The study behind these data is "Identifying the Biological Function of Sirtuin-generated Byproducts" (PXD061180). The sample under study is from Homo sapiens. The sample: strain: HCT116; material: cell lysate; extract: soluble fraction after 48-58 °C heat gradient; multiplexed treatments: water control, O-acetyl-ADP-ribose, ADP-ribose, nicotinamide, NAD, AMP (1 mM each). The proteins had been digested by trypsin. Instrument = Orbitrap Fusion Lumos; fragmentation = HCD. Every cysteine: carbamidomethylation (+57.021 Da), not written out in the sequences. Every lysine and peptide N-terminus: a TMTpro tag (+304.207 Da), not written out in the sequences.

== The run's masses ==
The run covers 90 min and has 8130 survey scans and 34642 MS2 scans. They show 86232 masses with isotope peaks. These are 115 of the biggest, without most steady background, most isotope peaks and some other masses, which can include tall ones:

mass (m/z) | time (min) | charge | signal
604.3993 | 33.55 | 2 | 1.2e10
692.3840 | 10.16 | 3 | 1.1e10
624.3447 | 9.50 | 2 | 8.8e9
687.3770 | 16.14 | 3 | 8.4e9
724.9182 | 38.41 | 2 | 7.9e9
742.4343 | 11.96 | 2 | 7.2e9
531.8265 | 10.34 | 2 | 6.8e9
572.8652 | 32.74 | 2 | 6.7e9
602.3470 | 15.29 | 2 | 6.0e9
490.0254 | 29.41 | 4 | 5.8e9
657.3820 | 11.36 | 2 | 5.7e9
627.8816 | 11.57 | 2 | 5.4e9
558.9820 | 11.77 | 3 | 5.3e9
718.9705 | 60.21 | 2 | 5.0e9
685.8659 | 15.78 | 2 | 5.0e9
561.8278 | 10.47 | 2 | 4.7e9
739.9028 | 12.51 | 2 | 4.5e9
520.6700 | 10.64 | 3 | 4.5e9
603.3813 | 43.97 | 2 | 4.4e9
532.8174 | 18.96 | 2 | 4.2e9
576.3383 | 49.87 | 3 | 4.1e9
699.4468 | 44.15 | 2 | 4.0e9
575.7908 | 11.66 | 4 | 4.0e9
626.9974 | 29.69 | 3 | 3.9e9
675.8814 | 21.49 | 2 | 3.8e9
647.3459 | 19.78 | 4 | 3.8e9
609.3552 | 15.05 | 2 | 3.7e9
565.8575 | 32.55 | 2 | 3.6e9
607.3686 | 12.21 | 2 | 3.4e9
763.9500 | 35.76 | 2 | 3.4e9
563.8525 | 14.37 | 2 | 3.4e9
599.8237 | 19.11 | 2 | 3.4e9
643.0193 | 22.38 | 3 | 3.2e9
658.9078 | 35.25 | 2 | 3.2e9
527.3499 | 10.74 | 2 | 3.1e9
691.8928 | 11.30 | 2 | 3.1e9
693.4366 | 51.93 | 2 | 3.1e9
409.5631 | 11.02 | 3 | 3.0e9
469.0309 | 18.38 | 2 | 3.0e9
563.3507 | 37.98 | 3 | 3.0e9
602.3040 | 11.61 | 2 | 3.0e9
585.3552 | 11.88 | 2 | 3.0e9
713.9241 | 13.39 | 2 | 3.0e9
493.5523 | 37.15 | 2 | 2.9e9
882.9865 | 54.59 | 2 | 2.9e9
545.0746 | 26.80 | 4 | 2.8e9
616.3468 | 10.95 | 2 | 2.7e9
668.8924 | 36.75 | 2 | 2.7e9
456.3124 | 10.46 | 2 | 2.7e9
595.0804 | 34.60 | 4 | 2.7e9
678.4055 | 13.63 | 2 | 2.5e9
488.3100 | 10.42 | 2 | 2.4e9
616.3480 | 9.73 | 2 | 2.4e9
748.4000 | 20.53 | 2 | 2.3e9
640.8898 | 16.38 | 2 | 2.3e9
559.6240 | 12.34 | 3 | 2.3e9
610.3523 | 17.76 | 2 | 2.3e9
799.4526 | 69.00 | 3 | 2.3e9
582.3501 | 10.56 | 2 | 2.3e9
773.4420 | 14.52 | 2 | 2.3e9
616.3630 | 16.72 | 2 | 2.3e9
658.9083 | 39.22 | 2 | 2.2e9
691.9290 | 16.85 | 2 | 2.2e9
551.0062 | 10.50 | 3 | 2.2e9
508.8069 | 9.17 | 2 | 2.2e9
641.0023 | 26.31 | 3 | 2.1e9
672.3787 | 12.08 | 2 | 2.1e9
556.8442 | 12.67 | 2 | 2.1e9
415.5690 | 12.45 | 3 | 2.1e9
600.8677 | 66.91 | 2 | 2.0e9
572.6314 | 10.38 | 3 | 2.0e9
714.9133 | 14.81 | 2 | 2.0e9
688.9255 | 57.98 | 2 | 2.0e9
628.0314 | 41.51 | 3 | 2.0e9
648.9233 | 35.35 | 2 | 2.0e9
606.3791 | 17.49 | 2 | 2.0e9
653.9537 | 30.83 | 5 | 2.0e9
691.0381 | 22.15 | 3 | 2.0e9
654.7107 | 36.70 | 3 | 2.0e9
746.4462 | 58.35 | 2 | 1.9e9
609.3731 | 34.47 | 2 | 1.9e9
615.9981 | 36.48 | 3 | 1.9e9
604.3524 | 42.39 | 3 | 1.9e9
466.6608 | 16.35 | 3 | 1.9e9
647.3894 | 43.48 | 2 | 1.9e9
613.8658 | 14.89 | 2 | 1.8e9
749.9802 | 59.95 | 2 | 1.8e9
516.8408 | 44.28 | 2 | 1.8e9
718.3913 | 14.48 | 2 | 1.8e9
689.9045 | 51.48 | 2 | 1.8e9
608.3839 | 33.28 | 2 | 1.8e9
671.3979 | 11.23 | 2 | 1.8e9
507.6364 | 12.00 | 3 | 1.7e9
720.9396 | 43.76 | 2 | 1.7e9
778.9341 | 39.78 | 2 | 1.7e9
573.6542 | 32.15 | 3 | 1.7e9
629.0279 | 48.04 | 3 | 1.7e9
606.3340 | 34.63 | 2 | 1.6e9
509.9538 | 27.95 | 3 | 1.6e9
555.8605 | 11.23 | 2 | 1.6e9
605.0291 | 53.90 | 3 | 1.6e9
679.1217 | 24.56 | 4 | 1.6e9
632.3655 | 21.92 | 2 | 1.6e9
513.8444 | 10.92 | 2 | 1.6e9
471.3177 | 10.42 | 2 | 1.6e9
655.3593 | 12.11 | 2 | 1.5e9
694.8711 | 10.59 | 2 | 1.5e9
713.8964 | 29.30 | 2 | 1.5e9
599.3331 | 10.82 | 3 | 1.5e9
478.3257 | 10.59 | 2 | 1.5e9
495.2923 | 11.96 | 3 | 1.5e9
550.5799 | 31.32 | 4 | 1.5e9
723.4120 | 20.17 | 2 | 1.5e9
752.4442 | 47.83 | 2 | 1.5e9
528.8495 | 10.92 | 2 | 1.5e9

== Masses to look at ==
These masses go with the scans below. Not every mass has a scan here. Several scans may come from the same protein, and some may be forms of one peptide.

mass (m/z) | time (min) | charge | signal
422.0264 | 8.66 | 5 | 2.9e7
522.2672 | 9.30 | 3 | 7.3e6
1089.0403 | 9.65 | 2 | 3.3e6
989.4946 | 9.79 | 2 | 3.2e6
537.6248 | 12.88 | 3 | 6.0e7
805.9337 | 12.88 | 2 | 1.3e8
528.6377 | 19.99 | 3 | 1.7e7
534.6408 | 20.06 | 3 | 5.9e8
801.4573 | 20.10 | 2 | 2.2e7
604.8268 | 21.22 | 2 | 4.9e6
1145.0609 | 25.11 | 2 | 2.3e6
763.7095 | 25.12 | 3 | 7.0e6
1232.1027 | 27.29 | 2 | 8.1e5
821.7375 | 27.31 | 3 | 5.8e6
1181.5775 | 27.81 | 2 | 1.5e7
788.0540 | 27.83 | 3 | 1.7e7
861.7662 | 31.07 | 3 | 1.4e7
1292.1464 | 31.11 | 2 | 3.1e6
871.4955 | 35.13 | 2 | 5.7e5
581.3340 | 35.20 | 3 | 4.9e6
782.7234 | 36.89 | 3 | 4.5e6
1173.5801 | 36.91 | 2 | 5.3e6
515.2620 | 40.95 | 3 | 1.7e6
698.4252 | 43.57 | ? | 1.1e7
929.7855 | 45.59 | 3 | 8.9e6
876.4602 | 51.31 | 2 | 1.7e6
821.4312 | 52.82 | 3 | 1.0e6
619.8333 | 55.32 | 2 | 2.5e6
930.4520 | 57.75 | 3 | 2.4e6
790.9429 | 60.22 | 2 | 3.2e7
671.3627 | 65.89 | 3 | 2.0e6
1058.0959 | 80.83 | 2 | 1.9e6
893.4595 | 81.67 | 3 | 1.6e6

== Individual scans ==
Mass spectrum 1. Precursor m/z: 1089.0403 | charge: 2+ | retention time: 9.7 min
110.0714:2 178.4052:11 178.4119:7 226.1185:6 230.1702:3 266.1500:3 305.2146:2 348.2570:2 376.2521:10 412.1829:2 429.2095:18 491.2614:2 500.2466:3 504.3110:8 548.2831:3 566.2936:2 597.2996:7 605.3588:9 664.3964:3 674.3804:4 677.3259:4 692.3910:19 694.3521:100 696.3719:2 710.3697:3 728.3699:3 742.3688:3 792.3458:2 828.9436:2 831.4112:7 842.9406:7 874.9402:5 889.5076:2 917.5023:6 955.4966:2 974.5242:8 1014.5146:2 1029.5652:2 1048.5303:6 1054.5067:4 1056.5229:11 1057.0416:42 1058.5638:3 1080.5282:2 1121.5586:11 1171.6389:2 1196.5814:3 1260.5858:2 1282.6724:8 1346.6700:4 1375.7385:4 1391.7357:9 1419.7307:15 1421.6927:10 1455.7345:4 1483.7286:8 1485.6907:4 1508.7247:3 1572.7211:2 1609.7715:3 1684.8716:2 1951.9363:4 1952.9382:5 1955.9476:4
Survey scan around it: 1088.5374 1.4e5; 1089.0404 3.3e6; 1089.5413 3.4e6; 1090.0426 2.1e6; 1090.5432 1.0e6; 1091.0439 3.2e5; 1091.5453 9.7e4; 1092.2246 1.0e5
Fragment annotation:
110.0714  imm(H)
226.1185  internal PQ
266.1500  internal PPA
305.2146  cleaved tag
348.2570  a1
376.2521  b1
412.1829  y4-NH3
429.2095  y4
491.2614  internal PPAPQ
500.2466  y5
504.3110  b2
548.2831  internal PPAPQG
597.2996  y6
605.3588  b3
664.3964  a4
674.3804  b4-H2O
677.3259  y7-NH3
692.3910  b4
694.3521  y7
742.3688  b11^2+
831.4112  y8
874.9402  b14^2+
889.5076  a6
917.5023  b6
974.5242  b7
1056.5229  y10
1057.0416  parent-CH4SO^2+
1080.5282  parent-NH3^2+
1121.5586  b8
1196.5814  y12-CH4SO
1260.5858  y12
1282.6724  b10-CH4SO
1346.6700  b10
1419.7307  b11-CH4SO
1421.6927  y14-CH4SO
1455.7345  a11
1483.7286  b11
1485.6907  y14
1508.7247  y15-CH4SO
1572.7211  y15
1609.7715  y16-CH4SO
1684.8716  b14-CH4SO
Candidate peptides: {"AQTSPQGM[+15.9949]PQHPPAPQGQ": "firm"}
Source protein: Far upstream element-binding protein 1 (FUBP1, Q96AE4)

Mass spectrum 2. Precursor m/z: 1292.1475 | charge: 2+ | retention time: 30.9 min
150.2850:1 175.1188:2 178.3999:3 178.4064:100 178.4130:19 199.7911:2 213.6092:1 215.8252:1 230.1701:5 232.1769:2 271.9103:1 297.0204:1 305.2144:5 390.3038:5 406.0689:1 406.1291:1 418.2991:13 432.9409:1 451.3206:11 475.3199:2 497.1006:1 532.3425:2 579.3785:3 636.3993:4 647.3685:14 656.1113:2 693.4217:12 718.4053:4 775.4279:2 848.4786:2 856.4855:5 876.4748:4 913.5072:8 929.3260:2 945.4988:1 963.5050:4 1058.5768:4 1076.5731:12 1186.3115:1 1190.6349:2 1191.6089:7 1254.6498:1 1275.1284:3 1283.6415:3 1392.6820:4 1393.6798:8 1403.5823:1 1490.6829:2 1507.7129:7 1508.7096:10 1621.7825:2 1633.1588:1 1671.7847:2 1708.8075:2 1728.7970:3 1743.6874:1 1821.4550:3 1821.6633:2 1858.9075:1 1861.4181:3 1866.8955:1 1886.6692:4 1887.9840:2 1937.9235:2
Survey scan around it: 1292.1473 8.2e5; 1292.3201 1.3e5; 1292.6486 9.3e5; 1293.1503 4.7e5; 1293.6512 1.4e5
Fragment annotation:
305.2144  cleaved tag
390.3038  a1
418.2991  b1
451.3206  y1
475.3199  b2
532.3425  b3
579.3785  y2
636.3993  y3
647.3685  b4
693.4217  y4
718.4053  b5
775.4279  b6
848.4786  a7
856.4855  y5
876.4748  b7
913.5072  y6
945.4988  b8-H2O
963.5050  b8
1058.5768  b9-H2O
1190.6349  b10
1283.6415  parent-NH3^2+
1392.6820  b12
1490.6829  b13-NH3
1507.7129  b13
1508.7096  b13 13C
Candidate peptides: {"IGGDAGTSLNSN[+0.9840]DYGYGGQK": "good"}
Source protein: Far upstream element-binding protein 1 (FUBP1, Q96AE4)

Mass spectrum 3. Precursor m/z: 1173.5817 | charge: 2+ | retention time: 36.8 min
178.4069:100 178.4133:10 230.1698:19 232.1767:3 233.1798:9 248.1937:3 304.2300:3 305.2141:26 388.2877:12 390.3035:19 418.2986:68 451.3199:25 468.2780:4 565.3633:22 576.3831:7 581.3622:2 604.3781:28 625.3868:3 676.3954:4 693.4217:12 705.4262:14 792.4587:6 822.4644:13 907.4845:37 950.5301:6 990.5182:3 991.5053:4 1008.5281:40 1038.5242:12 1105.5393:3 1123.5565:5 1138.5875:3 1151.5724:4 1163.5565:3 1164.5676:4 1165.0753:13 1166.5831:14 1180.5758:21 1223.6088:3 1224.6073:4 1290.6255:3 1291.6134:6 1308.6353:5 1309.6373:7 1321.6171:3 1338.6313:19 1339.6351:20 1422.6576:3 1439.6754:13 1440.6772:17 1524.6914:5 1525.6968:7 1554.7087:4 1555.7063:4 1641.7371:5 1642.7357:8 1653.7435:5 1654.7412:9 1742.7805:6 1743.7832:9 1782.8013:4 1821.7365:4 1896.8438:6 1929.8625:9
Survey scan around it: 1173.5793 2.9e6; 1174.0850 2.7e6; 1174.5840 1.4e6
Fragment annotation:
305.2141  cleaved tag
390.3035  a1
418.2986  b1
451.3199  y1
565.3633  y2
576.3831  a2
604.3781  b2
676.3954  y3-NH3
693.4217  y3
705.4262  b3
792.4587  b4
822.4644  y4
907.4845  b5
990.5182  y6-H2O
991.5053  y6-NH3
1008.5281  y6
1038.5242  b6
1105.5393  y7-H2O
1123.5565  y7
1138.5875  a7
1163.5565  y8-NH3
1164.5676  parent-H2O^2+
1165.0753  parent-NH3^2+
1166.5831  b7
1180.5758  y8
1223.6088  b8
1224.6073  b8 13C
1290.6255  y9-H2O
1291.6134  y9-NH3
1308.6353  y9
1309.6373  y9 13C
1321.6171  b9-NH3
1338.6313  b9
1339.6351  b9 13C
1422.6576  y10-NH3
1439.6754  y10
1440.6772  y10 13C
1524.6914  b11
1525.6968  b11 13C
1554.7087  y11
1555.7063  y11 13C
1641.7371  y12
1642.7357  y12 13C
1653.7435  b12
1654.7412  b12 13C
1742.7805  y13
1743.7832  y13 13C
Candidate peptides: {"LWTSDMQGDGEEQNK": "firm"}
Source protein: 14-3-3 protein epsilon (YWHAE, P62258)

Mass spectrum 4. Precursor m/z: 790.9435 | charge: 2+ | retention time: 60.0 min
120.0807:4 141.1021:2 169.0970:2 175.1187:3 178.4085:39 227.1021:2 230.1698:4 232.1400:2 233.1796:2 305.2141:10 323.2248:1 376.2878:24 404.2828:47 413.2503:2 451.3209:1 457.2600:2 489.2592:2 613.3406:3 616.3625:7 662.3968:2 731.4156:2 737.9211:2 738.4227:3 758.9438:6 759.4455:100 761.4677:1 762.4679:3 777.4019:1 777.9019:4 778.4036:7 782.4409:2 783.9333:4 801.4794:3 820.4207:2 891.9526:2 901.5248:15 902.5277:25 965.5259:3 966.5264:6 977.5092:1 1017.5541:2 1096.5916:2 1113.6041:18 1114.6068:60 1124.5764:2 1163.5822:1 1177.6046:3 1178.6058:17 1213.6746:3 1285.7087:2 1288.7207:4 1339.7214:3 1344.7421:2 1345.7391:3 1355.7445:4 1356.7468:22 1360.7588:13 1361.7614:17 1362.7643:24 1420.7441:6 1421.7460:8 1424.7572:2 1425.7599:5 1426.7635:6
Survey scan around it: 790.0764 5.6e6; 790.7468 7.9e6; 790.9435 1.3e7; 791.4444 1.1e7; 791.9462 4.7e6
Fragment annotation:
120.0807  imm(F)
175.1187  y1
232.1400  y2
305.2141  cleaved tag
376.2878  a1
404.2828  b1
616.3625  b3
662.3968  y6
758.9438  parent-CH4SO^2+
761.4677  y7
820.4207  b5
901.5248  y9-CH4SO
965.5259  y9
1113.6041  y11-CH4SO
1177.6046  y11
Candidate peptides: {"VPDGM[+15.9949]VGFIIGR": "firm"}
Source protein: Far upstream element-binding protein 1 (FUBP1, Q96AE4)

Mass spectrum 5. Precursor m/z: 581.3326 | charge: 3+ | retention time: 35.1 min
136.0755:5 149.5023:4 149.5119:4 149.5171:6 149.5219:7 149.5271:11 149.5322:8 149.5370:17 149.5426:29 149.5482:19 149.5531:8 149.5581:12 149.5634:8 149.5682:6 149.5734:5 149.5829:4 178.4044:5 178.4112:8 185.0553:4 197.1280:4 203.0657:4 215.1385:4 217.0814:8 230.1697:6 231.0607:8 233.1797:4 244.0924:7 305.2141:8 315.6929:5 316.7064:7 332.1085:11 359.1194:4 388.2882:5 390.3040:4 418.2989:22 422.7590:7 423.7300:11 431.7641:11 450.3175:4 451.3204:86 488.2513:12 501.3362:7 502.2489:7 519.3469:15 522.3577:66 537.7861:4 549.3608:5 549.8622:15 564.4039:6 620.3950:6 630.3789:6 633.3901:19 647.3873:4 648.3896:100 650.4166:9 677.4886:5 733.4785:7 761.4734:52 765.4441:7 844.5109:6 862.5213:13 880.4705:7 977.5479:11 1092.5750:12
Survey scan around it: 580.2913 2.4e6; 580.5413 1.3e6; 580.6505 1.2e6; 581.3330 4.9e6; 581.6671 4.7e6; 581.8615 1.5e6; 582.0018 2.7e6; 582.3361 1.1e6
Fragment annotation:
197.1280  internal LT-H2O
203.0657  internal DD-CO
215.1385  internal LT
217.0814  internal TD
231.0607  internal DD
244.0924  internal DQ
305.2141  cleaved tag
332.1085  internal TDD
359.1194  internal DDQ
390.3040  a1
418.2989  b1
451.3204  y1
501.3362  b2-H2O
519.3469  b2
522.3577  y2
620.3950  a3
630.3789  b3-H2O
633.3901  y3-NH3
648.3896  b3
650.4166  y3
733.4785  a4
761.4734  b4
765.4441  y4
844.5109  b5-H2O
862.5213  b5
880.4705  y5
977.5479  b6
1092.5750  b7
Candidate peptides: {"LTELTDDQAK": "firm"}
Source protein: S-adenosylhomocysteine hydrolase-like protein 1 (AHCYL1, O43865)

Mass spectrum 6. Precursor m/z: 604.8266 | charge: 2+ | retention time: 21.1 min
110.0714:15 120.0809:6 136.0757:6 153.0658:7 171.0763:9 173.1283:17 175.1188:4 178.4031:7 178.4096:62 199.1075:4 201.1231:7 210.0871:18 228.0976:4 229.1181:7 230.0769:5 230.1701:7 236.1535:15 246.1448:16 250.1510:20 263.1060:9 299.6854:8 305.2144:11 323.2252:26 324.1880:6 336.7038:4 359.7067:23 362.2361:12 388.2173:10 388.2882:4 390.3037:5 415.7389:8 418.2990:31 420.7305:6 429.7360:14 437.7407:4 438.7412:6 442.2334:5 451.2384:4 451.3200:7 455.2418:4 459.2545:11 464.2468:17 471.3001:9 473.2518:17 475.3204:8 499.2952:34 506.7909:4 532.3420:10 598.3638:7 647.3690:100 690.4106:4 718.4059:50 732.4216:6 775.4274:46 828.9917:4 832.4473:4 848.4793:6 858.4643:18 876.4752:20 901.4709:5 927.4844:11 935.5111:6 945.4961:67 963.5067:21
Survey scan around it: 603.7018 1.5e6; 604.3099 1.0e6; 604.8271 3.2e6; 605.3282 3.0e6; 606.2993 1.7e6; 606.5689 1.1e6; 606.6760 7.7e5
Relative to scan 2, the neutral mass is about 1374.64 Da lighter. Recurring here: scan 2's b1, b2, b3, b4, b5, b6, b7 and b8.
Fragment annotation:
173.1283  internal SL-CO
201.1231  internal SL
229.1181  y2-NH3
230.0769  internal GGD
246.1448  y2
305.2144  cleaved tag
390.3037  a1
418.2990  b1
475.3204  b2
532.3420  b3
647.3690  b4
690.4106  a5
718.4059  b5
775.4274  b6
848.4793  a7
858.4643  b7-H2O
876.4752  b7
935.5111  a8
945.4961  b8-H2O
963.5067  b8
Candidate peptides: {"IGGDAGTSLN": "firm"}
Source protein: Far upstream element-binding protein 1 (FUBP1, Q96AE4)

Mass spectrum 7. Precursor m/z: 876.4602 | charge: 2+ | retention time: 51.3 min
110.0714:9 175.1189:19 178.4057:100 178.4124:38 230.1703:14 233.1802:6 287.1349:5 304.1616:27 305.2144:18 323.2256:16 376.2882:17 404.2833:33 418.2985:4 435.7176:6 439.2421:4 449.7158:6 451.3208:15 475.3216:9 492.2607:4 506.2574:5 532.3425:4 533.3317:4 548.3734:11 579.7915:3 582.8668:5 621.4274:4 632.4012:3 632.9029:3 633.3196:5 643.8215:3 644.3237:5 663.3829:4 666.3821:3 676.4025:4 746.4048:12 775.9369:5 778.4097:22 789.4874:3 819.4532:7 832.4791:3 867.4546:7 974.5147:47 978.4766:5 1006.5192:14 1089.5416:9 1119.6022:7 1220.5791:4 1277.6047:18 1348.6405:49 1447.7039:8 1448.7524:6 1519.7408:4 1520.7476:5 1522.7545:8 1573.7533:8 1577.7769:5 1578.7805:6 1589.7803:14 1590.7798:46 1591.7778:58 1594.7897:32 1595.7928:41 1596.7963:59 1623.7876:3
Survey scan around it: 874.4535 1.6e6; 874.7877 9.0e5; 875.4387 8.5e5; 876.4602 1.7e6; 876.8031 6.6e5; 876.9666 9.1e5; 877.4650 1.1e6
Fragment annotation:
175.1189  y1
287.1349  y2-NH3
304.1616  y2
305.2144  cleaved tag
376.2882  a1
404.2833  b1
475.3216  b2
532.3425  b3
633.3196  y5
663.3829  b4
746.4048  y6
778.4097  b5
867.4546  parent-H2O^2+
974.5147  y8
1006.5192  b7
1089.5416  y9
1119.6022  b8
1220.5791  y10
1277.6047  y11
1348.6405  y12
1448.7524  b11
Candidate peptides: {"VAGMDVELTVEER": "firm"}
Source protein: 14-3-3 protein epsilon (YWHAE, P62258)

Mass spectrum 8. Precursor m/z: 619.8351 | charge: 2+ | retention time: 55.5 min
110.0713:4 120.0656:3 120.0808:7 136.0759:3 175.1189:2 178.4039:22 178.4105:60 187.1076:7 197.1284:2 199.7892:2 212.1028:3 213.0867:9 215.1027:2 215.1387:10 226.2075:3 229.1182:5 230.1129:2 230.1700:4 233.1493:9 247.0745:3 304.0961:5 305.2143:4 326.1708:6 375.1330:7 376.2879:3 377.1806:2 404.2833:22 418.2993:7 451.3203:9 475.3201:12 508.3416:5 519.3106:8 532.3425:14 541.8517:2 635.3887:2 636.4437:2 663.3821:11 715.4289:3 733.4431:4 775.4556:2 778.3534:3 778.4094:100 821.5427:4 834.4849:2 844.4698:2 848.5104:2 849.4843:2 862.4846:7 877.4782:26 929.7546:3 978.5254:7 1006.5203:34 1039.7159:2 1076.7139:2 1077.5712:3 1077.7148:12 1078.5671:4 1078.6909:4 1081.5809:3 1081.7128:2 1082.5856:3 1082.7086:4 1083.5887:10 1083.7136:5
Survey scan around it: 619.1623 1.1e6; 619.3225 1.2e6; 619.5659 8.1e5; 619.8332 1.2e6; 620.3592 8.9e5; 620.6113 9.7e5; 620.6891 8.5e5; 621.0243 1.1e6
Relative to scan 7, this peptide measures about 513.25 Da lighter. Recurring here: that scan's b1, b2, b3, b4, b5 and b7. Shifted by that mass: scan 7's y5 to 120.0656 (y1 here), y6 to 233.1493 (y2 here).
Fragment annotation:
120.0656  y1
187.1076  internal DV-CO
215.1027  internal DV
215.1387  y2-H2O
229.1182  internal VE
233.1493  y2
247.0745  internal MD
304.0961  internal GMD
305.2143  cleaved tag
375.1330  internal AGMD
376.2879  a1
404.2833  b1
475.3201  b2
532.3425  b3
635.3887  a4
663.3821  b4
778.4094  b5
849.4843  a6
877.4782  b6
978.5254  a7
1006.5203  b7
Candidate peptides: {"VAGMDVELT": "firm"}
Source protein: 14-3-3 protein epsilon (YWHAE, P62258)

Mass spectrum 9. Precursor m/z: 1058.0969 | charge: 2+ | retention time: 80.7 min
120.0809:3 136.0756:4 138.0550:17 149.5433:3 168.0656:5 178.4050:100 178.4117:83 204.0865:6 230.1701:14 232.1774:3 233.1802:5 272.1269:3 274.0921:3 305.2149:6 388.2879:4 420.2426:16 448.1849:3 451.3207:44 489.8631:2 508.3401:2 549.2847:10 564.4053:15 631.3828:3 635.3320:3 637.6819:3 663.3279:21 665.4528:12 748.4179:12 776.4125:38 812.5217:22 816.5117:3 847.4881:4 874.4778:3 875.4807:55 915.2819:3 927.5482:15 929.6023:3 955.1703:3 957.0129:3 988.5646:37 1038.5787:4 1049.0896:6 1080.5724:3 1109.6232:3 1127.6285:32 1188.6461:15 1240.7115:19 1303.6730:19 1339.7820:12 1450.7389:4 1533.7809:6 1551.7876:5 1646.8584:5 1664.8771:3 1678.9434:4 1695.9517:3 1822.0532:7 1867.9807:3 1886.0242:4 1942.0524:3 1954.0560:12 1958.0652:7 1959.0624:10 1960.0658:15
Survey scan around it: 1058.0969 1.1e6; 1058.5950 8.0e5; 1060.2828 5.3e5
Fragment annotation:
120.0809  imm(F)
305.2149  cleaved tag
420.2426  b1
451.3207  y1
549.2847  b2
564.4053  y2
635.3320  a3
663.3279  b3
665.4528  y3
748.4179  a4
776.4125  b4
812.5217  y4
847.4881  a5
875.4807  b5
927.5482  y5
988.5646  b6
1038.5787  y6-H2O
1049.0896  parent-H2O^2+
1109.6232  y7-H2O
1127.6285  y7
1188.6461  b8
1240.7115  y8
1303.6730  b9
1339.7820  y9
1450.7389  b10
1533.7809  b11-H2O
1551.7876  b11
1646.8584  b12-H2O
1664.8771  b12
1695.9517  y12
Candidate peptides: {"DENIVIAEDFTIK": "firm"}
Source protein: PAS domain-containing serine/threonine-protein kinase (PASK, Q96RG2)

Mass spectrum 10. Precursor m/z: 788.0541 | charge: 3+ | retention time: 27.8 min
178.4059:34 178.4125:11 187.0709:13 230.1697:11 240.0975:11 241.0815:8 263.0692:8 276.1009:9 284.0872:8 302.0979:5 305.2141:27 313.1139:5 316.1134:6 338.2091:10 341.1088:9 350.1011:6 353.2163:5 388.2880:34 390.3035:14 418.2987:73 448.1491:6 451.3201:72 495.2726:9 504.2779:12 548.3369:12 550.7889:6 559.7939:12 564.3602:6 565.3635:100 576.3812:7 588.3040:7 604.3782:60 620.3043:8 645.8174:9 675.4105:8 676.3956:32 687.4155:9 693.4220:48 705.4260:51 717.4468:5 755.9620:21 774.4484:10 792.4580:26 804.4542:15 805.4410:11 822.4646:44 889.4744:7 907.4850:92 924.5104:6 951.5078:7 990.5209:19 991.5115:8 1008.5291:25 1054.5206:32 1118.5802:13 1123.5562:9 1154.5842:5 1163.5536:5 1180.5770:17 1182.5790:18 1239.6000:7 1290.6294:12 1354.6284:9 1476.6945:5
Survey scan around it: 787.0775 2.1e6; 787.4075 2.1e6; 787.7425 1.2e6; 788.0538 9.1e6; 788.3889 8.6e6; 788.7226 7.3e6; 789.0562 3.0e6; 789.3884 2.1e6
Compared with scan 3, the neutral mass is about 15.99 Da heavier. The peaks in common include scan 3's b5, y1, y2, y3, y4, y6, y7 and y8. Moved by the same mass: scan 3's b6 to 1054.5206, b7 to 1182.5790, b8 to 1239.6000, b9 to 1354.6284.
Fragment annotation:
187.0709  internal GE
263.0692  internal DM[+15.9949]
276.1009  internal M[+15.9949]Q
284.0872  internal DGE-H2O
302.0979  internal DGE
305.2141  cleaved tag
316.1134  internal GEE
350.1011  internal SDM[+15.9949]
390.3035  a1
418.2987  b1
448.1491  internal DM[+15.9949]QG
451.3201  y1
548.3369  y2-NH3
565.3635  y2
576.3812  a2
604.3782  b2
645.8174  y9-H2O^2+
675.4105  y3-H2O
676.3956  y3-NH3
687.4155  b3-H2O
693.4220  y3
705.4260  b3
774.4484  b4-H2O
792.4580  b4
804.4542  y4-H2O
805.4410  y4-NH3
822.4646  y4
889.4744  b5-H2O
907.4850  b5
951.5078  y5
990.5209  y6-H2O
991.5115  y6-NH3
1008.5291  y6
1054.5206  b6
1118.5802  b7-CH4SO
1123.5562  y7
1154.5842  a7
1163.5536  y8-NH3
1180.5770  y8
1182.5790  b7
1239.6000  b8
1290.6294  y9-H2O
1354.6284  b9
1476.6945  b11-CH4SO
Candidate peptides: {"LWTSDM[+15.9949]QGDGEEQNK": "firm"}
Source protein: 14-3-3 protein epsilon (YWHAE, P62258)

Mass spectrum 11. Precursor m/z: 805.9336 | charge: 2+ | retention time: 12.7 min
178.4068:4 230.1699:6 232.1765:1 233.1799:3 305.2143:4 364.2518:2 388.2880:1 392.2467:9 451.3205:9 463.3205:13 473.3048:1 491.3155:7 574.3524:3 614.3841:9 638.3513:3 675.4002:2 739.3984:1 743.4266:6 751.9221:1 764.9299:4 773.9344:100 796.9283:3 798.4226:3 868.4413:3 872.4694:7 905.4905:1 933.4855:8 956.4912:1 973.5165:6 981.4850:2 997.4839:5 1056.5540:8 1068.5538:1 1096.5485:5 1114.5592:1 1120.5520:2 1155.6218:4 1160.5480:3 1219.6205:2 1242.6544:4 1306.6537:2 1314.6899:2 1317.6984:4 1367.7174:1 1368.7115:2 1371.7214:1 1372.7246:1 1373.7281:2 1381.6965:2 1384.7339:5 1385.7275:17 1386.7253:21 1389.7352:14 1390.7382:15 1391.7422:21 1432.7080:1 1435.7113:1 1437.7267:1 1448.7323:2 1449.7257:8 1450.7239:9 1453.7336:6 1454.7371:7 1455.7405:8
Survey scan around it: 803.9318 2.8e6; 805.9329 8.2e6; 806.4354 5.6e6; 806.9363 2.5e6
Fragment annotation:
305.2143  cleaved tag
364.2518  a1
392.2467  b1
451.3205  y1
463.3205  a2
473.3048  b2-H2O
491.3155  b2
574.3524  b3-CH4SO
614.3841  y2
638.3513  b3
675.4002  b4-CH4SO
739.3984  b4
743.4266  y3
773.9344  parent-CH4SO^2+
796.9283  parent-H2O^2+
868.4413  b5
872.4694  y4
933.4855  b6-CH4SO
956.4912  y5-NH3
973.5165  y5
997.4839  b6
1056.5540  y6-CH4SO
1096.5485  b7-CH4SO
1120.5520  y6
1155.6218  y7-CH4SO
1160.5480  b7
1219.6205  y7
Candidate peptides: {"SVM[+15.9949]TEEYK": "firm"}
Source protein: Far upstream element-binding protein 1 (FUBP1, Q96AE4)

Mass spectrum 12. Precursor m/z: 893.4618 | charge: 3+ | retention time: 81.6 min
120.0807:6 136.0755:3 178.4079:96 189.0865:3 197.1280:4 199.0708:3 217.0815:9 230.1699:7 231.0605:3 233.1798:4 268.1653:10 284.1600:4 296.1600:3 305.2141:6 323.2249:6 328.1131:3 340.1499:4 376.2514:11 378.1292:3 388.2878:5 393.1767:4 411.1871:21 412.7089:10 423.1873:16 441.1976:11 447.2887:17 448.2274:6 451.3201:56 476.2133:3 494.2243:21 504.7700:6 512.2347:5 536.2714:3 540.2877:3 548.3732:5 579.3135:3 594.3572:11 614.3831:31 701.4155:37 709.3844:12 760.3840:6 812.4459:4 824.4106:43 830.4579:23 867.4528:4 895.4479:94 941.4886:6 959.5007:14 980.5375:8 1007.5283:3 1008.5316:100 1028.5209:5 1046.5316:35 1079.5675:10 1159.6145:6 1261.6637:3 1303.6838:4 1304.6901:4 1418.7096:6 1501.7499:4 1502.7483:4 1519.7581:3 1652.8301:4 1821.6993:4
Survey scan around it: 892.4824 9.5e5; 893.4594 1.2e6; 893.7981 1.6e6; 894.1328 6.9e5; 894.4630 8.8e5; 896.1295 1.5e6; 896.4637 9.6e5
Fragment annotation:
120.0807  imm(F)
136.0755  imm(Y)
189.0865  internal DT-CO
199.0708  internal DT-H2O
217.0815  internal DT
231.0605  internal DD
296.1600  internal IAE[-18.0106]
305.2141  cleaved tag
340.1499  internal E[-18.0106]LD
376.2514  b1
378.1292  internal FDD
411.1871  internal AE[-18.0106]LD
441.1976  internal E[-18.0106]LDT
447.2887  b2
451.3201  y1
594.3572  b3
614.3831  y2
701.4155  y3
709.3844  b4
812.4459  y4-H2O
824.4106  b5
830.4579  y4
867.4528  a6
895.4479  b6
941.4886  y5-H2O
959.5007  y5
980.5375  a7
1008.5316  b7
1028.5209  y6-H2O
1046.5316  y6
1079.5675  b8
1159.6145  y7
1303.6838  b10
1304.6901  b10 13C
1418.7096  b11
1501.7499  b12-H2O
1502.7483  b12-H2O 13C
1519.7581  b12
1652.8301  y12-H2O
Candidate peptides: {"AAFDDAIAE[-18.0106]LDTLSEESYK": "tentative", "AAFDDAIAELD[-18.0106]TLSEESYK": "speculative"}
Source protein: 14-3-3 protein epsilon (YWHAE, P62258)

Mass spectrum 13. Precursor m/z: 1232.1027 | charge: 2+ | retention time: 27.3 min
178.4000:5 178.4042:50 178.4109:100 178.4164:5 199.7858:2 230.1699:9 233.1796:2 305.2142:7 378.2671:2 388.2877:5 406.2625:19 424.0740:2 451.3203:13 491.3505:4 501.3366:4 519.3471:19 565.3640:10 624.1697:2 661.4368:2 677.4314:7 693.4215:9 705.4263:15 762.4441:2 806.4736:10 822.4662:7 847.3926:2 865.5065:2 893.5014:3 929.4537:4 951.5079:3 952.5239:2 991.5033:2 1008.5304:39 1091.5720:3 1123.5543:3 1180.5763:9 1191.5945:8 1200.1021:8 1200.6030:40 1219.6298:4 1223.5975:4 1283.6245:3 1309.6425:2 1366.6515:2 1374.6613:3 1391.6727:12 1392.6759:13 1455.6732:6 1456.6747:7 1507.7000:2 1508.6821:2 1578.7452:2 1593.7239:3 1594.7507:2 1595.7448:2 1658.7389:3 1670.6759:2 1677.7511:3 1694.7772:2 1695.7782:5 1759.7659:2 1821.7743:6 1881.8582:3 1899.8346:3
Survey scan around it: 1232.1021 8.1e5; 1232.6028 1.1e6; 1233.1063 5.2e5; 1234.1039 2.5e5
Compared with scan 10, this peptide measures about 101.05 Da heavier. Shared peaks include scan 10's y1, y2, y3, y4, y5, y7 and y8. Shifted by that mass: scan 10's b1 to 519.3471 (b2 here), b2 to 705.4263 (b3 here), b3 to 806.4736 (b4 here), b4 to 893.5014 (b5 here), b5 to 1008.5304 (b6 here).
Fragment annotation:
305.2142  cleaved tag
378.2671  a1
406.2625  b1
451.3203  y1
491.3505  a2
501.3366  b2-H2O
519.3471  b2
565.3640  y2
677.4314  a3
693.4215  y3
705.4263  b3
806.4736  b4
822.4662  y4
865.5065  a5
893.5014  b5
951.5079  y5
991.5033  y6-NH3
1008.5304  b6
1091.5720  b7-CH4SO
1123.5543  y7
1180.5763  y8
1200.1021  parent-CH4SO^2+
1219.6298  b8-CH4SO
1223.5975  parent-NH3^2+
1283.6245  b8
1391.6727  y10-CH4SO
1392.6759  y10-CH4SO 13C
1455.6732  b10
1456.6747  b10 13C
1593.7239  y12-CH4SO
1694.7772  y13-CH4SO
Candidate peptides: {"TLWTSDM[+15.9949]QGDGEEQNK": "firm"}
Source protein: 14-3-3 protein epsilon (YWHAE, P62258)

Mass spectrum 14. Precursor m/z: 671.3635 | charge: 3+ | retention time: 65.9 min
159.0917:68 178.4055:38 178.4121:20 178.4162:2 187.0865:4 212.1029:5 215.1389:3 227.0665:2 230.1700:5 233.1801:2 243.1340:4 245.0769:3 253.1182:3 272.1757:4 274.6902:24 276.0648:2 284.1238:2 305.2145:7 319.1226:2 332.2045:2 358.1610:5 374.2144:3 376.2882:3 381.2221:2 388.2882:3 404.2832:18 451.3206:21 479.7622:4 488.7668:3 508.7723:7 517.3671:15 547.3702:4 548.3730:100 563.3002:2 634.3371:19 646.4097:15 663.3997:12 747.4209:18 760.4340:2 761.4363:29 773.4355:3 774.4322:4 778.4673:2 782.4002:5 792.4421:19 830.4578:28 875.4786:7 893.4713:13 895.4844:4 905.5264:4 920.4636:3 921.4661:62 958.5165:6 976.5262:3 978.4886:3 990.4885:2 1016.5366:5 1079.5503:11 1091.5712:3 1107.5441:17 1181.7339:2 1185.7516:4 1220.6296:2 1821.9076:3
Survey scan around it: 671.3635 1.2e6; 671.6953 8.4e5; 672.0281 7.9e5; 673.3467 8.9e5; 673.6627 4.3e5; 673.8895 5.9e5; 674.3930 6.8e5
Fragment annotation:
159.0917  imm(W)
215.1389  internal LE-CO
227.0665  internal ED-H2O
243.1340  internal LE
245.0769  internal ED
274.6902  y2^2+
276.0648  internal DC
305.2145  cleaved tag
332.2045  y3^2+
358.1610  internal LED
376.2882  a1
404.2832  b1
451.3206  y1
517.3671  b2
548.3730  y2
646.4097  b3
663.3997  y3
761.4363  b4
774.4322  y4-H2O
792.4421  y4
893.4713  a5
905.5264  y5
921.4661  b5
1079.5503  a6
1107.5441  b6
1220.6296  b7
Candidate peptides: {"VLEDCWIEDPK": "firm"}
Source protein: PAS domain-containing serine/threonine-protein kinase (PASK, Q96RG2)

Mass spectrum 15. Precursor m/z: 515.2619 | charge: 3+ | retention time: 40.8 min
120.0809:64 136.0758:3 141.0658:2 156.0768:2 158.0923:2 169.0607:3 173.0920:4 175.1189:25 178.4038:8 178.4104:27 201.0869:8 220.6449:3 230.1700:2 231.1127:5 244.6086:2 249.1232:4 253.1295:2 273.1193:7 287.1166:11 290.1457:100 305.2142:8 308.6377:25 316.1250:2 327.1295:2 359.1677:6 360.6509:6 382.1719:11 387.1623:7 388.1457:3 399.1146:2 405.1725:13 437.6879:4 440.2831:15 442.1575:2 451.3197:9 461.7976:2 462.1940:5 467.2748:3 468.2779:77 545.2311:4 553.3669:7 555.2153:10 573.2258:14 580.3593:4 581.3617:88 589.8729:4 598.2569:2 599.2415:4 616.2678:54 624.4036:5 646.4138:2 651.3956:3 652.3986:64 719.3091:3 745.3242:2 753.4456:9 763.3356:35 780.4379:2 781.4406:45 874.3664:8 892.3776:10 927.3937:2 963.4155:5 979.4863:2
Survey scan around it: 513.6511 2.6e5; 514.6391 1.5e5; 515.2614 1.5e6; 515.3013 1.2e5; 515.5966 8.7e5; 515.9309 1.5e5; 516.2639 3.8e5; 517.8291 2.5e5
Fragment annotation:
120.0809  imm(F)
136.0758  imm(Y)
158.0923  y1-NH3
173.0920  internal AT
175.1189  y1
201.0869  internal AE
273.1193  y5^2+
290.1457  y2
305.2142  cleaved tag
308.6377  y6^2+
327.1295  internal ATGN[-17.0265]
382.1719  y7^2+
387.1623  y3
437.6879  y8-H2O^2+
440.2831  a1
468.2779  b1
545.2311  y5
553.3669  a2
581.3617  b2
598.2569  y6-H2O
599.2415  y6-NH3
616.2678  y6
624.4036  a3
652.3986  b3
745.3242  y7-H2O
753.4456  a4
763.3356  y7
781.4406  b4
874.3664  y8-H2O
892.3776  y8
963.4155  y9
Candidate peptides: {"YLAEFATGN[-17.0265]DR": "fair"}
Source protein: 14-3-3 protein epsilon (YWHAE, P62258), if the peptide is right

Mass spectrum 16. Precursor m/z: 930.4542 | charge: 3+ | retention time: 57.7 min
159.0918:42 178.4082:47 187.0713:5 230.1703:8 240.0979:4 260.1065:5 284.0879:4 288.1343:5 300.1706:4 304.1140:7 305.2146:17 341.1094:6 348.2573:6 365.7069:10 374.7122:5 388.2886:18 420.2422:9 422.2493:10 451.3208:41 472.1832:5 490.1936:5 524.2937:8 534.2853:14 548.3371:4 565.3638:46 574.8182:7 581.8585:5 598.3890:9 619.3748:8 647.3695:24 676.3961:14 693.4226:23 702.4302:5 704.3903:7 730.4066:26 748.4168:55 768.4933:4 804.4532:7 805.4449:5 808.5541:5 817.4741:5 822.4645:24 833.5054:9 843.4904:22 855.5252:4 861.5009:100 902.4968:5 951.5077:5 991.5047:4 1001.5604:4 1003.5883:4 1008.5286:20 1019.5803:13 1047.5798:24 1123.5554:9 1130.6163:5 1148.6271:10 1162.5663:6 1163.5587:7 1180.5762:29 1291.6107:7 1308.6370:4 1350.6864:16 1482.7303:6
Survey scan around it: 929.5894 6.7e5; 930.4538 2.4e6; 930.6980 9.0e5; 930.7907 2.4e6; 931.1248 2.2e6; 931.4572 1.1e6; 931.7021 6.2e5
Compared with scan 3, this peptide measures about 443.19 Da heavier. The peaks in common include scan 3's y1, y2, y3, y4, y6, y7, y8 and y9. Shifted by that mass: scan 3's b1 to 861.5009 (b5 here), b2 to 1047.5798 (b6 here), b3 to 1148.6271 (b7 here), b5 to 1350.6864 (b9 here).
Fragment annotation:
159.0918  imm(W)
187.0713  internal GE
260.1065  internal MQ
288.1343  internal WT
300.1706  internal LW
304.1140  internal TSD
305.2146  cleaved tag
420.2422  b1
451.3208  y1
490.1936  internal WTSD
534.2853  b2
548.3371  y2-NH3
565.3638  y2
619.3748  a3
647.3695  b3
676.3961  y3-NH3
693.4226  y3
730.4066  b4-H2O
748.4168  b4
804.4532  y4-H2O
805.4449  y4-NH3
822.4645  y4
833.5054  a5
843.4904  b5-H2O
861.5009  b5
951.5077  y5
991.5047  y6-NH3
1008.5286  y6
1019.5803  a6
1047.5798  b6
1123.5554  y7
1130.6163  b7-H2O
1148.6271  b7
1162.5663  y8-H2O
1163.5587  y8-NH3
1180.5762  y8
1291.6107  y9-NH3
1308.6370  y9
1350.6864  b9
Candidate peptides: {"DNLTLWTSDMQGDGEEQNK": "firm"}
Source protein: 14-3-3 protein epsilon (YWHAE, P62258)

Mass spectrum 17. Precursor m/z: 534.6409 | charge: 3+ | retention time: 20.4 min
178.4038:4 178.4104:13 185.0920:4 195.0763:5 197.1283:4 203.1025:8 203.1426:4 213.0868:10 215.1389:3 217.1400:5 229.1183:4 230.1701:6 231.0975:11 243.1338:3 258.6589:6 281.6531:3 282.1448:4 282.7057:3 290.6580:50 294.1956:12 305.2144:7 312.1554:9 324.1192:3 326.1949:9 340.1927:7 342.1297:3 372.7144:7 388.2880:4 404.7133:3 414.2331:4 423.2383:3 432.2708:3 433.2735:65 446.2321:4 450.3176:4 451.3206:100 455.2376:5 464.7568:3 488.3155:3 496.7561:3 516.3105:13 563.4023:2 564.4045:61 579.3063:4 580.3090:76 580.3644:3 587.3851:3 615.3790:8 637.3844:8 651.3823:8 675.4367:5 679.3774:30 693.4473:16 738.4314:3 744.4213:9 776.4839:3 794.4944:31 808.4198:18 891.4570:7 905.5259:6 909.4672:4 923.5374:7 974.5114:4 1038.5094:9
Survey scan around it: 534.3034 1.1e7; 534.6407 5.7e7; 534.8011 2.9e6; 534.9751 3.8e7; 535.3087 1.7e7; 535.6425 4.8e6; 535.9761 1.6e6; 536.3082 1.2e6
Fragment annotation:
203.1025  internal ET-CO
213.0868  internal ET-H2O
215.1389  internal EL-CO
229.1183  internal VE
231.0975  internal ET
243.1338  internal EL
282.7057  y2^2+
305.2144  cleaved tag
433.2735  b1
451.3206  y1
516.3105  b2-CH4SO
564.4045  y2
580.3090  b2
615.3790  b3-CH4SO
651.3823  a3
675.4367  y3-H2O
679.3774  b3
693.4473  y3
744.4213  b4-CH4SO
776.4839  y4-H2O
794.4944  y4
808.4198  b4
891.4570  b5-H2O
905.5259  y5-H2O
909.4672  b5
923.5374  y5
974.5114  b6-CH4SO
1038.5094  b6
Candidate peptides: {"QM[+15.9949]VETELK": "firm"}
Source protein: 14-3-3 protein epsilon (YWHAE, P62258)

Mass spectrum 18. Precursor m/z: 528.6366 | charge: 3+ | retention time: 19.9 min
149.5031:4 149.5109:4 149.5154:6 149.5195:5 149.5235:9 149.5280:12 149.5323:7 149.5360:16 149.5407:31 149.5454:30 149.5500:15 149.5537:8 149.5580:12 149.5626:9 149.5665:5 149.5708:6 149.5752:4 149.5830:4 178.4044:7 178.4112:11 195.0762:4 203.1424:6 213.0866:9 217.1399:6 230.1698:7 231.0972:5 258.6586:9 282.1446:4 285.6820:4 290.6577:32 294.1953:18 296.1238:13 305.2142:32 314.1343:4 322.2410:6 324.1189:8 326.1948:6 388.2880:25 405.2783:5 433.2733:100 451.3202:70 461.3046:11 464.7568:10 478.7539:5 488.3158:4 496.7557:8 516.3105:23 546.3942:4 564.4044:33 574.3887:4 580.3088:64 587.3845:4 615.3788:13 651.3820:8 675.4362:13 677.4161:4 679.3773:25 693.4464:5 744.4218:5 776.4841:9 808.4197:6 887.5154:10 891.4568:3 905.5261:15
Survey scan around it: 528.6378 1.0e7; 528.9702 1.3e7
Against scan 17, the neutral mass is about 18.01 Da lighter. The peaks in common include that scan's b1, b2, b3, b4, y1, y2 and y3. Shifted by that mass: scan 17's b5 to 891.4568, y4 to 776.4841, y5 to 905.5261.
Fragment annotation:
195.0762  internal ET[-18.0106]-H2O
213.0866  internal ET[-18.0106]
305.2142  cleaved tag
405.2783  a1
433.2733  b1
451.3202  y1
516.3105  b2-CH4SO
546.3942  y2-H2O
564.4044  y2
580.3088  b2
615.3788  b3-CH4SO
651.3820  a3
675.4362  y3-H2O
679.3773  b3
693.4464  y3
744.4218  b4-CH4SO
776.4841  y4
808.4197  b4
887.5154  y5-H2O
891.4568  b5
905.5261  y5
Candidate peptides: {"QM[+15.9949]VET[-18.0106]ELK": "good", "QM[+15.9949]VETE[-18.0106]LK": "speculative"}
Source protein: 14-3-3 protein epsilon (YWHAE, P62258)

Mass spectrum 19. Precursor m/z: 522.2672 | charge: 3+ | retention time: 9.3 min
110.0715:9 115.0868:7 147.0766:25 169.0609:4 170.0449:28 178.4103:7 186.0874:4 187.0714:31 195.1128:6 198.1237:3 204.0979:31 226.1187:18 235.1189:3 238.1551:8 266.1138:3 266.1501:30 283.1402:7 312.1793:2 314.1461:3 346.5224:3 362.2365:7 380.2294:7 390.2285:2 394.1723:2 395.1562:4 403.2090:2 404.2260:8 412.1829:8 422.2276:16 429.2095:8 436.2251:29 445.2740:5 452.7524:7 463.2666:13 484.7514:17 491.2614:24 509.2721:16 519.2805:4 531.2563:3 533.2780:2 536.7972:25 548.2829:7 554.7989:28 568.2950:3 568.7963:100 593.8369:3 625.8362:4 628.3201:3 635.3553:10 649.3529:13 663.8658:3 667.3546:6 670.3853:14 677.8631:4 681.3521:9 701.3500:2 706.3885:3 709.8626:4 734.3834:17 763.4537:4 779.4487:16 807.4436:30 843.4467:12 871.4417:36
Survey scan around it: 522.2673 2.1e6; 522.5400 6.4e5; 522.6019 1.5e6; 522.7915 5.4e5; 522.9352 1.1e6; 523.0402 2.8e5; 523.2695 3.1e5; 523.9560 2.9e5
Relative to scan 1, this peptide measures about 612.29 Da lighter. The peaks in common include scan 1's y4. Moved by the same mass, divided by the ion's charge: scan 1's b7 to 362.2365 (b1 here), b8 to 509.2721 (b2 here), b10 to 734.3834 (b4 here), b11 to 871.4417 (b5 here), b11^2+ to 436.2251 (b5^2+ here).
Fragment annotation:
110.0715  imm(H)
147.0766  y1
186.0874  y2-H2O
187.0714  y2-NH3
195.1128  internal PP
198.1237  internal PQ-CO
204.0979  y2
226.1187  internal PQ
235.1189  internal HP
266.1501  internal PPA
283.1402  internal PQG
314.1461  y3-H2O
362.2365  b1
403.2090  internal HPPA
412.1829  y4-NH3
429.2095  y4
436.2251  b5^2+
445.2740  b2-CH4SO
484.7514  b6^2+
491.2614  b2-H2O
509.2721  b2
533.2780  b7^2+
548.2829  internal PPAPQG
568.7963  b8^2+
628.3201  internal PQHPPA
670.3853  b4-CH4SO
681.3521  b10^2+
701.3500  b11-NH3^2+
706.3885  a4
709.8626  b11^2+
734.3834  b4
807.4436  b5-CH4SO
843.4467  a5
871.4417  b5
Candidate peptides: {"GM[+15.9949]PQHPPAPQGQ": "firm"}
Source protein: Far upstream element-binding protein 1 (FUBP1, Q96AE4)

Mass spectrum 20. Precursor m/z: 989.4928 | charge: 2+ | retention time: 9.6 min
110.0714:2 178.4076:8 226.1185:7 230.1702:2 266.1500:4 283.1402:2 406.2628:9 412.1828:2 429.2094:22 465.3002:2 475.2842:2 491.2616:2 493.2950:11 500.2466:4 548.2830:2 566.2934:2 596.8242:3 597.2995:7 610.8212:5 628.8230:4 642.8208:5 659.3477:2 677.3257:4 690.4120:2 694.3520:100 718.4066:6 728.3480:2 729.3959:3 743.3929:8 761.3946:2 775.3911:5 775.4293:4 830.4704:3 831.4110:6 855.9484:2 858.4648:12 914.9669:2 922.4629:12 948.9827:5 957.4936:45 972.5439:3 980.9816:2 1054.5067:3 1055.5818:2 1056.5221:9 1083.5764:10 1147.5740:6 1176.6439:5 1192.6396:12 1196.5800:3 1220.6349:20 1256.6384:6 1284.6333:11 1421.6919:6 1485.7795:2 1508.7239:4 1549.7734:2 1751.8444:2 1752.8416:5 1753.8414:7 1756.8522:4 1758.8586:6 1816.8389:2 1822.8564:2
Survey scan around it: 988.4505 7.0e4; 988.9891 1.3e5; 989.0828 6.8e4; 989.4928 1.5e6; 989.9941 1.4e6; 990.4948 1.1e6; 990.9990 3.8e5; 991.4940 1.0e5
Compared with scan 1, this peptide measures about 199.09 Da lighter. Shared peaks include that scan's y4, y5, y6, y7, y8 and y10. Moved by the same mass: scan 1's b3 to 406.2628 (b1 here), b4 to 493.2950 (b2 here), b6 to 718.4066 (b4 here), b7 to 775.4293 (b5 here), b8 to 922.4629 (b6 here).
Fragment annotation:
110.0714  imm(H)
226.1185  internal PQ
266.1500  internal PPA
283.1402  internal PQG
406.2628  b1
412.1828  y4-NH3
429.2094  y4
465.3002  a2
475.2842  b2-H2O
491.2616  internal PPAPQ
493.2950  b2
500.2466  y5
548.2830  internal PPAPQG
597.2995  y6
642.8208  b9^2+
677.3257  y7-NH3
690.4120  a4
694.3520  y7
718.4066  b4
775.3911  b12^2+
775.4293  b5
831.4110  y8
858.4648  b6-CH4SO
922.4629  b6
957.4936  parent-CH4SO^2+
980.9816  parent-NH3^2+
1056.5221  y10
1083.5764  b8-CH4SO
1147.5740  b8
1196.5800  y12-CH4SO
1220.6349  b9-CH4SO
1256.6384  a9
1284.6333  b9
1421.6919  y14-CH4SO
1485.7795  b12-CH4SO
1508.7239  y15-CH4SO
1549.7734  b12
Candidate peptides: {"TSPQGM[+15.9949]PQHPPAPQGQ": "firm"}
Source protein: Far upstream element-binding protein 1 (FUBP1, Q96AE4)

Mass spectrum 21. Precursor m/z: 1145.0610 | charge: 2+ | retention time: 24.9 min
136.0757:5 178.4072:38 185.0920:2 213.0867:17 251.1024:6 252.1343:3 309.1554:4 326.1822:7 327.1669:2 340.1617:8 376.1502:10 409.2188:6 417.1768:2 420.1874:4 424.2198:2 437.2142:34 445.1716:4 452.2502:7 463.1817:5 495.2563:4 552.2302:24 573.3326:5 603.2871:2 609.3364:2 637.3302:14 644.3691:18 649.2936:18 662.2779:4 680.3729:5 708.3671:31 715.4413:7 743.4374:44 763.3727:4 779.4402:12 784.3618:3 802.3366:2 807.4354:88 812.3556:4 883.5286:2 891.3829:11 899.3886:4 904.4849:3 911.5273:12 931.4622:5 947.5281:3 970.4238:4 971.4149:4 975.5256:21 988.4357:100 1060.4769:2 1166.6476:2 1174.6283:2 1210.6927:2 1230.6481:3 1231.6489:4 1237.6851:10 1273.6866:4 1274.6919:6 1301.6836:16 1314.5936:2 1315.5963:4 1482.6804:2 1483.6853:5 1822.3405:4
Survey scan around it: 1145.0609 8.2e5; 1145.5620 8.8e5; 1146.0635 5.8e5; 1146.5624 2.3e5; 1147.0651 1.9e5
Fragment annotation:
136.0757  imm(Y)
185.0920  internal PD-CO
213.0867  internal PD
251.1024  internal YS
252.1343  internal PPG
309.1554  internal PPGG
327.1669  internal APTG
340.1617  internal PGGQ
376.1502  internal PDY
424.2198  internal PAPTG
437.2142  internal PPGGQ
452.2502  b1
463.1817  internal PDYS
495.2563  internal PAPTGA
552.2302  y5
573.3326  b3-CH4SO
609.3364  a3
637.3302  b3
644.3691  b4-CH4SO
662.2779  y6-H2O
680.3729  a4
708.3671  b4
743.4374  b5-CH4SO
779.4402  a5
807.4354  b5
891.3829  y9
904.4849  b6
911.5273  b7-CH4SO
947.5281  a7
970.4238  y10-H2O
971.4149  y10-NH3
975.5256  b7
988.4357  y10
1166.6476  b10-CH4SO
1230.6481  b10
1237.6851  b11-CH4SO
1273.6866  a11
1274.6919  a11 13C
1301.6836  b11
1314.5936  y14
1482.6804  y16
Candidate peptides: {"M[+15.9949]GQAVPAPTGAPPGGQPDYSA": "firm"}
Source protein: Far upstream element-binding protein 1 (FUBP1, Q96AE4)

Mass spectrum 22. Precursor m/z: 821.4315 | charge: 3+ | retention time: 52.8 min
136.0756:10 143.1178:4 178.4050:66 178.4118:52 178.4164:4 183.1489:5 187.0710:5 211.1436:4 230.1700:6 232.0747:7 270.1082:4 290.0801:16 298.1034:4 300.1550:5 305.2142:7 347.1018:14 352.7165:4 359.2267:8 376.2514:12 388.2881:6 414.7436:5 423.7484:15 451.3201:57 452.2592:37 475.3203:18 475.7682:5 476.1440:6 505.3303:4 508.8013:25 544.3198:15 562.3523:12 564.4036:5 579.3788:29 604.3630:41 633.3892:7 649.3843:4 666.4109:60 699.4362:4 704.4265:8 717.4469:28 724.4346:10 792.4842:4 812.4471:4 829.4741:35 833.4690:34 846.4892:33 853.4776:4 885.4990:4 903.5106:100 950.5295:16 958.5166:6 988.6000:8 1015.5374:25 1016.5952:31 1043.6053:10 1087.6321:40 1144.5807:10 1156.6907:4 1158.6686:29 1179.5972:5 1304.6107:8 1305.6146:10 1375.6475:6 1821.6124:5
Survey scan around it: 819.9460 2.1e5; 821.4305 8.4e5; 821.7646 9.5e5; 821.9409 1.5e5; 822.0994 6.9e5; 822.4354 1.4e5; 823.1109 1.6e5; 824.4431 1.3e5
Fragment annotation:
136.0756  imm(Y)
187.0710  internal EG
232.0747  internal AC
290.0801  internal CE
300.1550  internal LEG
305.2142  cleaved tag
347.1018  internal CEG
376.2514  b1
451.3201  y1
475.3203  b2
476.1440  internal CEGE
562.3523  y2-NH3
579.3788  y2
604.3630  b3
649.3843  y3-NH3
666.4109  y3
699.4362  b4-H2O
717.4469  b4
812.4471  y4-NH3
829.4741  y4
846.4892  b5
885.4990  b6-H2O
903.5106  b6
958.5166  y5
988.6000  a7
1015.5374  y6
1016.5952  b7
1087.6321  b8
1144.5807  y7
1158.6686  b9
1304.6107  y8
1305.6146  y8 13C
1375.6475  y9
Candidate peptides: {"AVELEGLAACEGEYSQK": "firm"}
Source protein: PAS domain-containing serine/threonine-protein kinase (PASK, Q96RG2)
Likely interfering peptide: TVQAEPLIQDNPECLK (3+, m/z 821.79): b2 505.3303, y2 564.4036, b3 633.3892, b4 704.4265, y3 724.4346, b5 833.4690, y4 853.4776, y5 950.5295, b7 1043.6053, b8 1156.6907, y7 1179.5972

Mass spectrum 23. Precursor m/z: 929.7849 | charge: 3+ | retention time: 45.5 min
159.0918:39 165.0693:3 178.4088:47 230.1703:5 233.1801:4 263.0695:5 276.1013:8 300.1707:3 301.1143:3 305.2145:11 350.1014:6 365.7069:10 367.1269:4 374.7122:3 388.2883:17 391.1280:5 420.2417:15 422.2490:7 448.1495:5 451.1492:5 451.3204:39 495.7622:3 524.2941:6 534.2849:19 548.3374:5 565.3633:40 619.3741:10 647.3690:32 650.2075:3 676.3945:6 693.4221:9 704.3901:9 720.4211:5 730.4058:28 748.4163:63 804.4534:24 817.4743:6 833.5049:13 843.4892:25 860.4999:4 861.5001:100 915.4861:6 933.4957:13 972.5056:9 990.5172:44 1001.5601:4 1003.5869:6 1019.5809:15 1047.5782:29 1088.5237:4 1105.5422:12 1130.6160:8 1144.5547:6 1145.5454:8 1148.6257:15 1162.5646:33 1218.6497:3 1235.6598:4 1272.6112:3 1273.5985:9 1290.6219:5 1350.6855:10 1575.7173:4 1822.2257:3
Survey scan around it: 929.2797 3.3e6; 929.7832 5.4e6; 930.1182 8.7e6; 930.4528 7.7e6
Compared with scan 16, this peptide measures about 2.01 Da lighter. Recurring here: scan 16's b4, b5, b6, b7, b9, y1, y2 and y3.
Fragment annotation:
159.0918  imm(W)
263.0695  internal DM[+15.9949]
276.1013  internal M[+15.9949]Q
300.1707  internal LW
301.1143  internal QGD
305.2145  cleaved tag
350.1014  internal SDM[+15.9949]
391.1280  internal DM[+15.9949]Q
420.2417  b1
448.1495  internal DM[+15.9949]QG
451.1492  internal TSDM[+15.9949]
451.3204  y1
495.7622  y6^2+
534.2849  b2
548.3374  y2-NH3
565.3633  y2
619.3741  a3
647.3690  b3
676.3945  y3-NH3
693.4221  y3
720.4211  a4
730.4058  b4-H2O
748.4163  b4
804.4534  y4
833.5049  a5
843.4892  b5-H2O
861.5001  b5
915.4861  y5-H2O
933.4957  y5
972.5056  y6-H2O
990.5172  y6
1019.5809  a6
1047.5782  b6
1088.5237  y7-NH3
1105.5422  y7
1130.6160  b7-H2O
1144.5547  y8-H2O
1145.5454  y8-NH3
1148.6257  b7
1162.5646  y8
1235.6598  b8
1272.6112  y9-H2O
1273.5985  y9-NH3
1290.6219  y9
1350.6855  b9
1575.7173  y12-CH4SO
Candidate peptides: {"DNLTLWTSDM[+15.9949]QGDGEE[-18.0106]QNK": "fair", "DNLTLWTSDM[+15.9949]QGDGE[-18.0106]EQNK": "speculative"}
Source protein: 14-3-3 protein epsilon (YWHAE, P62258)

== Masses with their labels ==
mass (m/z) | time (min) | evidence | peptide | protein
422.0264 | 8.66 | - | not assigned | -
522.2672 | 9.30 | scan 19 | GM[+15.9949]PQHPPAPQGQ | FUBP1
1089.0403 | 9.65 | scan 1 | AQTSPQGM[+15.9949]PQHPPAPQGQ | FUBP1
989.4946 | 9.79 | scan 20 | TSPQGM[+15.9949]PQHPPAPQGQ | FUBP1
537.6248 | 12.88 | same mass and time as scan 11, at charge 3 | SVM[+15.9949]TEEYK | FUBP1
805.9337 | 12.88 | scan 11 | SVM[+15.9949]TEEYK | FUBP1
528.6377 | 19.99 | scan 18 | QM[+15.9949]VET[-18.0106]ELK (site uncertain) | YWHAE
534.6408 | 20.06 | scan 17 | QM[+15.9949]VETELK | YWHAE
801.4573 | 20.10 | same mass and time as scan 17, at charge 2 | QM[+15.9949]VETELK | YWHAE
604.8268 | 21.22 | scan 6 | IGGDAGTSLN | FUBP1
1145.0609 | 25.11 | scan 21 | M[+15.9949]GQAVPAPTGAPPGGQPDYSA | FUBP1
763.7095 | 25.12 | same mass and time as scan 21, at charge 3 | M[+15.9949]GQAVPAPTGAPPGGQPDYSA | FUBP1
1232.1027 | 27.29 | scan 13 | TLWTSDM[+15.9949]QGDGEEQNK | YWHAE
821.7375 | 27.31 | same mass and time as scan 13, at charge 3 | TLWTSDM[+15.9949]QGDGEEQNK | YWHAE
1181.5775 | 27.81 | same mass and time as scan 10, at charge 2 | LWTSDM[+15.9949]QGDGEEQNK | YWHAE
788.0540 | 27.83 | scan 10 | LWTSDM[+15.9949]QGDGEEQNK | YWHAE
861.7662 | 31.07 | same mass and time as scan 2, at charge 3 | IGGDAGTSLNSN[+0.9840]DYGYGGQK | FUBP1
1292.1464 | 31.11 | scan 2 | IGGDAGTSLNSN[+0.9840]DYGYGGQK | FUBP1
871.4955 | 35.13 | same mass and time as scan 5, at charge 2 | LTELTDDQAK | AHCYL1
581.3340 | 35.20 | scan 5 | LTELTDDQAK | AHCYL1
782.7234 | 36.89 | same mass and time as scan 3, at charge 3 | LWTSDMQGDGEEQNK | YWHAE
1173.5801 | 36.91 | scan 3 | LWTSDMQGDGEEQNK | YWHAE
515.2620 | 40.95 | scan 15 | YLAEFATGN[-17.0265]DR (uncertain) | YWHAE, if the peptide is right
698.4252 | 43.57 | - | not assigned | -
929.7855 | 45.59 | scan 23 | DNLTLWTSDM[+15.9949]QGDGEE[-18.0106]QNK (site uncertain) | YWHAE
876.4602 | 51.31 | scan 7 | VAGMDVELTVEER | YWHAE
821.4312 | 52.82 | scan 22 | AVELEGLAACEGEYSQK | PASK
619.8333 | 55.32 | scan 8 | VAGMDVELT | YWHAE
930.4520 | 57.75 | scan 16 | DNLTLWTSDMQGDGEEQNK | YWHAE
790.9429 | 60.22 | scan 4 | VPDGM[+15.9949]VGFIIGR | FUBP1
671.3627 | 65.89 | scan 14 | VLEDCWIEDPK | PASK
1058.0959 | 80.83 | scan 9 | DENIVIAEDFTIK | PASK
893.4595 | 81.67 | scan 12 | AAFDDAIAE[-18.0106]LDTLSEESYK (site uncertain) | YWHAE

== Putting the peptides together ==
- Scans 1, 2, 4, 6, 11, 19, 20 and 21: 8 peptides of Far upstream element-binding protein 1 (FUBP1, Q96AE4). These scans cover residues 45-64, 99-118, 593-613 and 627-644 of its 644 residues.
- Scans 3, 7, 8, 10, 12, 13, 16, 17, 18 and 23: 7 peptides of 14-3-3 protein epsilon (YWHAE, P62258). These scans cover residues 30-42, 87-94, 197-215 and 226-244 of its 255 residues. Scan 15 may belong here too.
- Scans 9, 14 and 22: 3 peptides of PAS domain-containing serine/threonine-protein kinase (PASK, Q96RG2). These scans cover residues 982-998, 1035-1045 and 1131-1143 of its 1323 residues.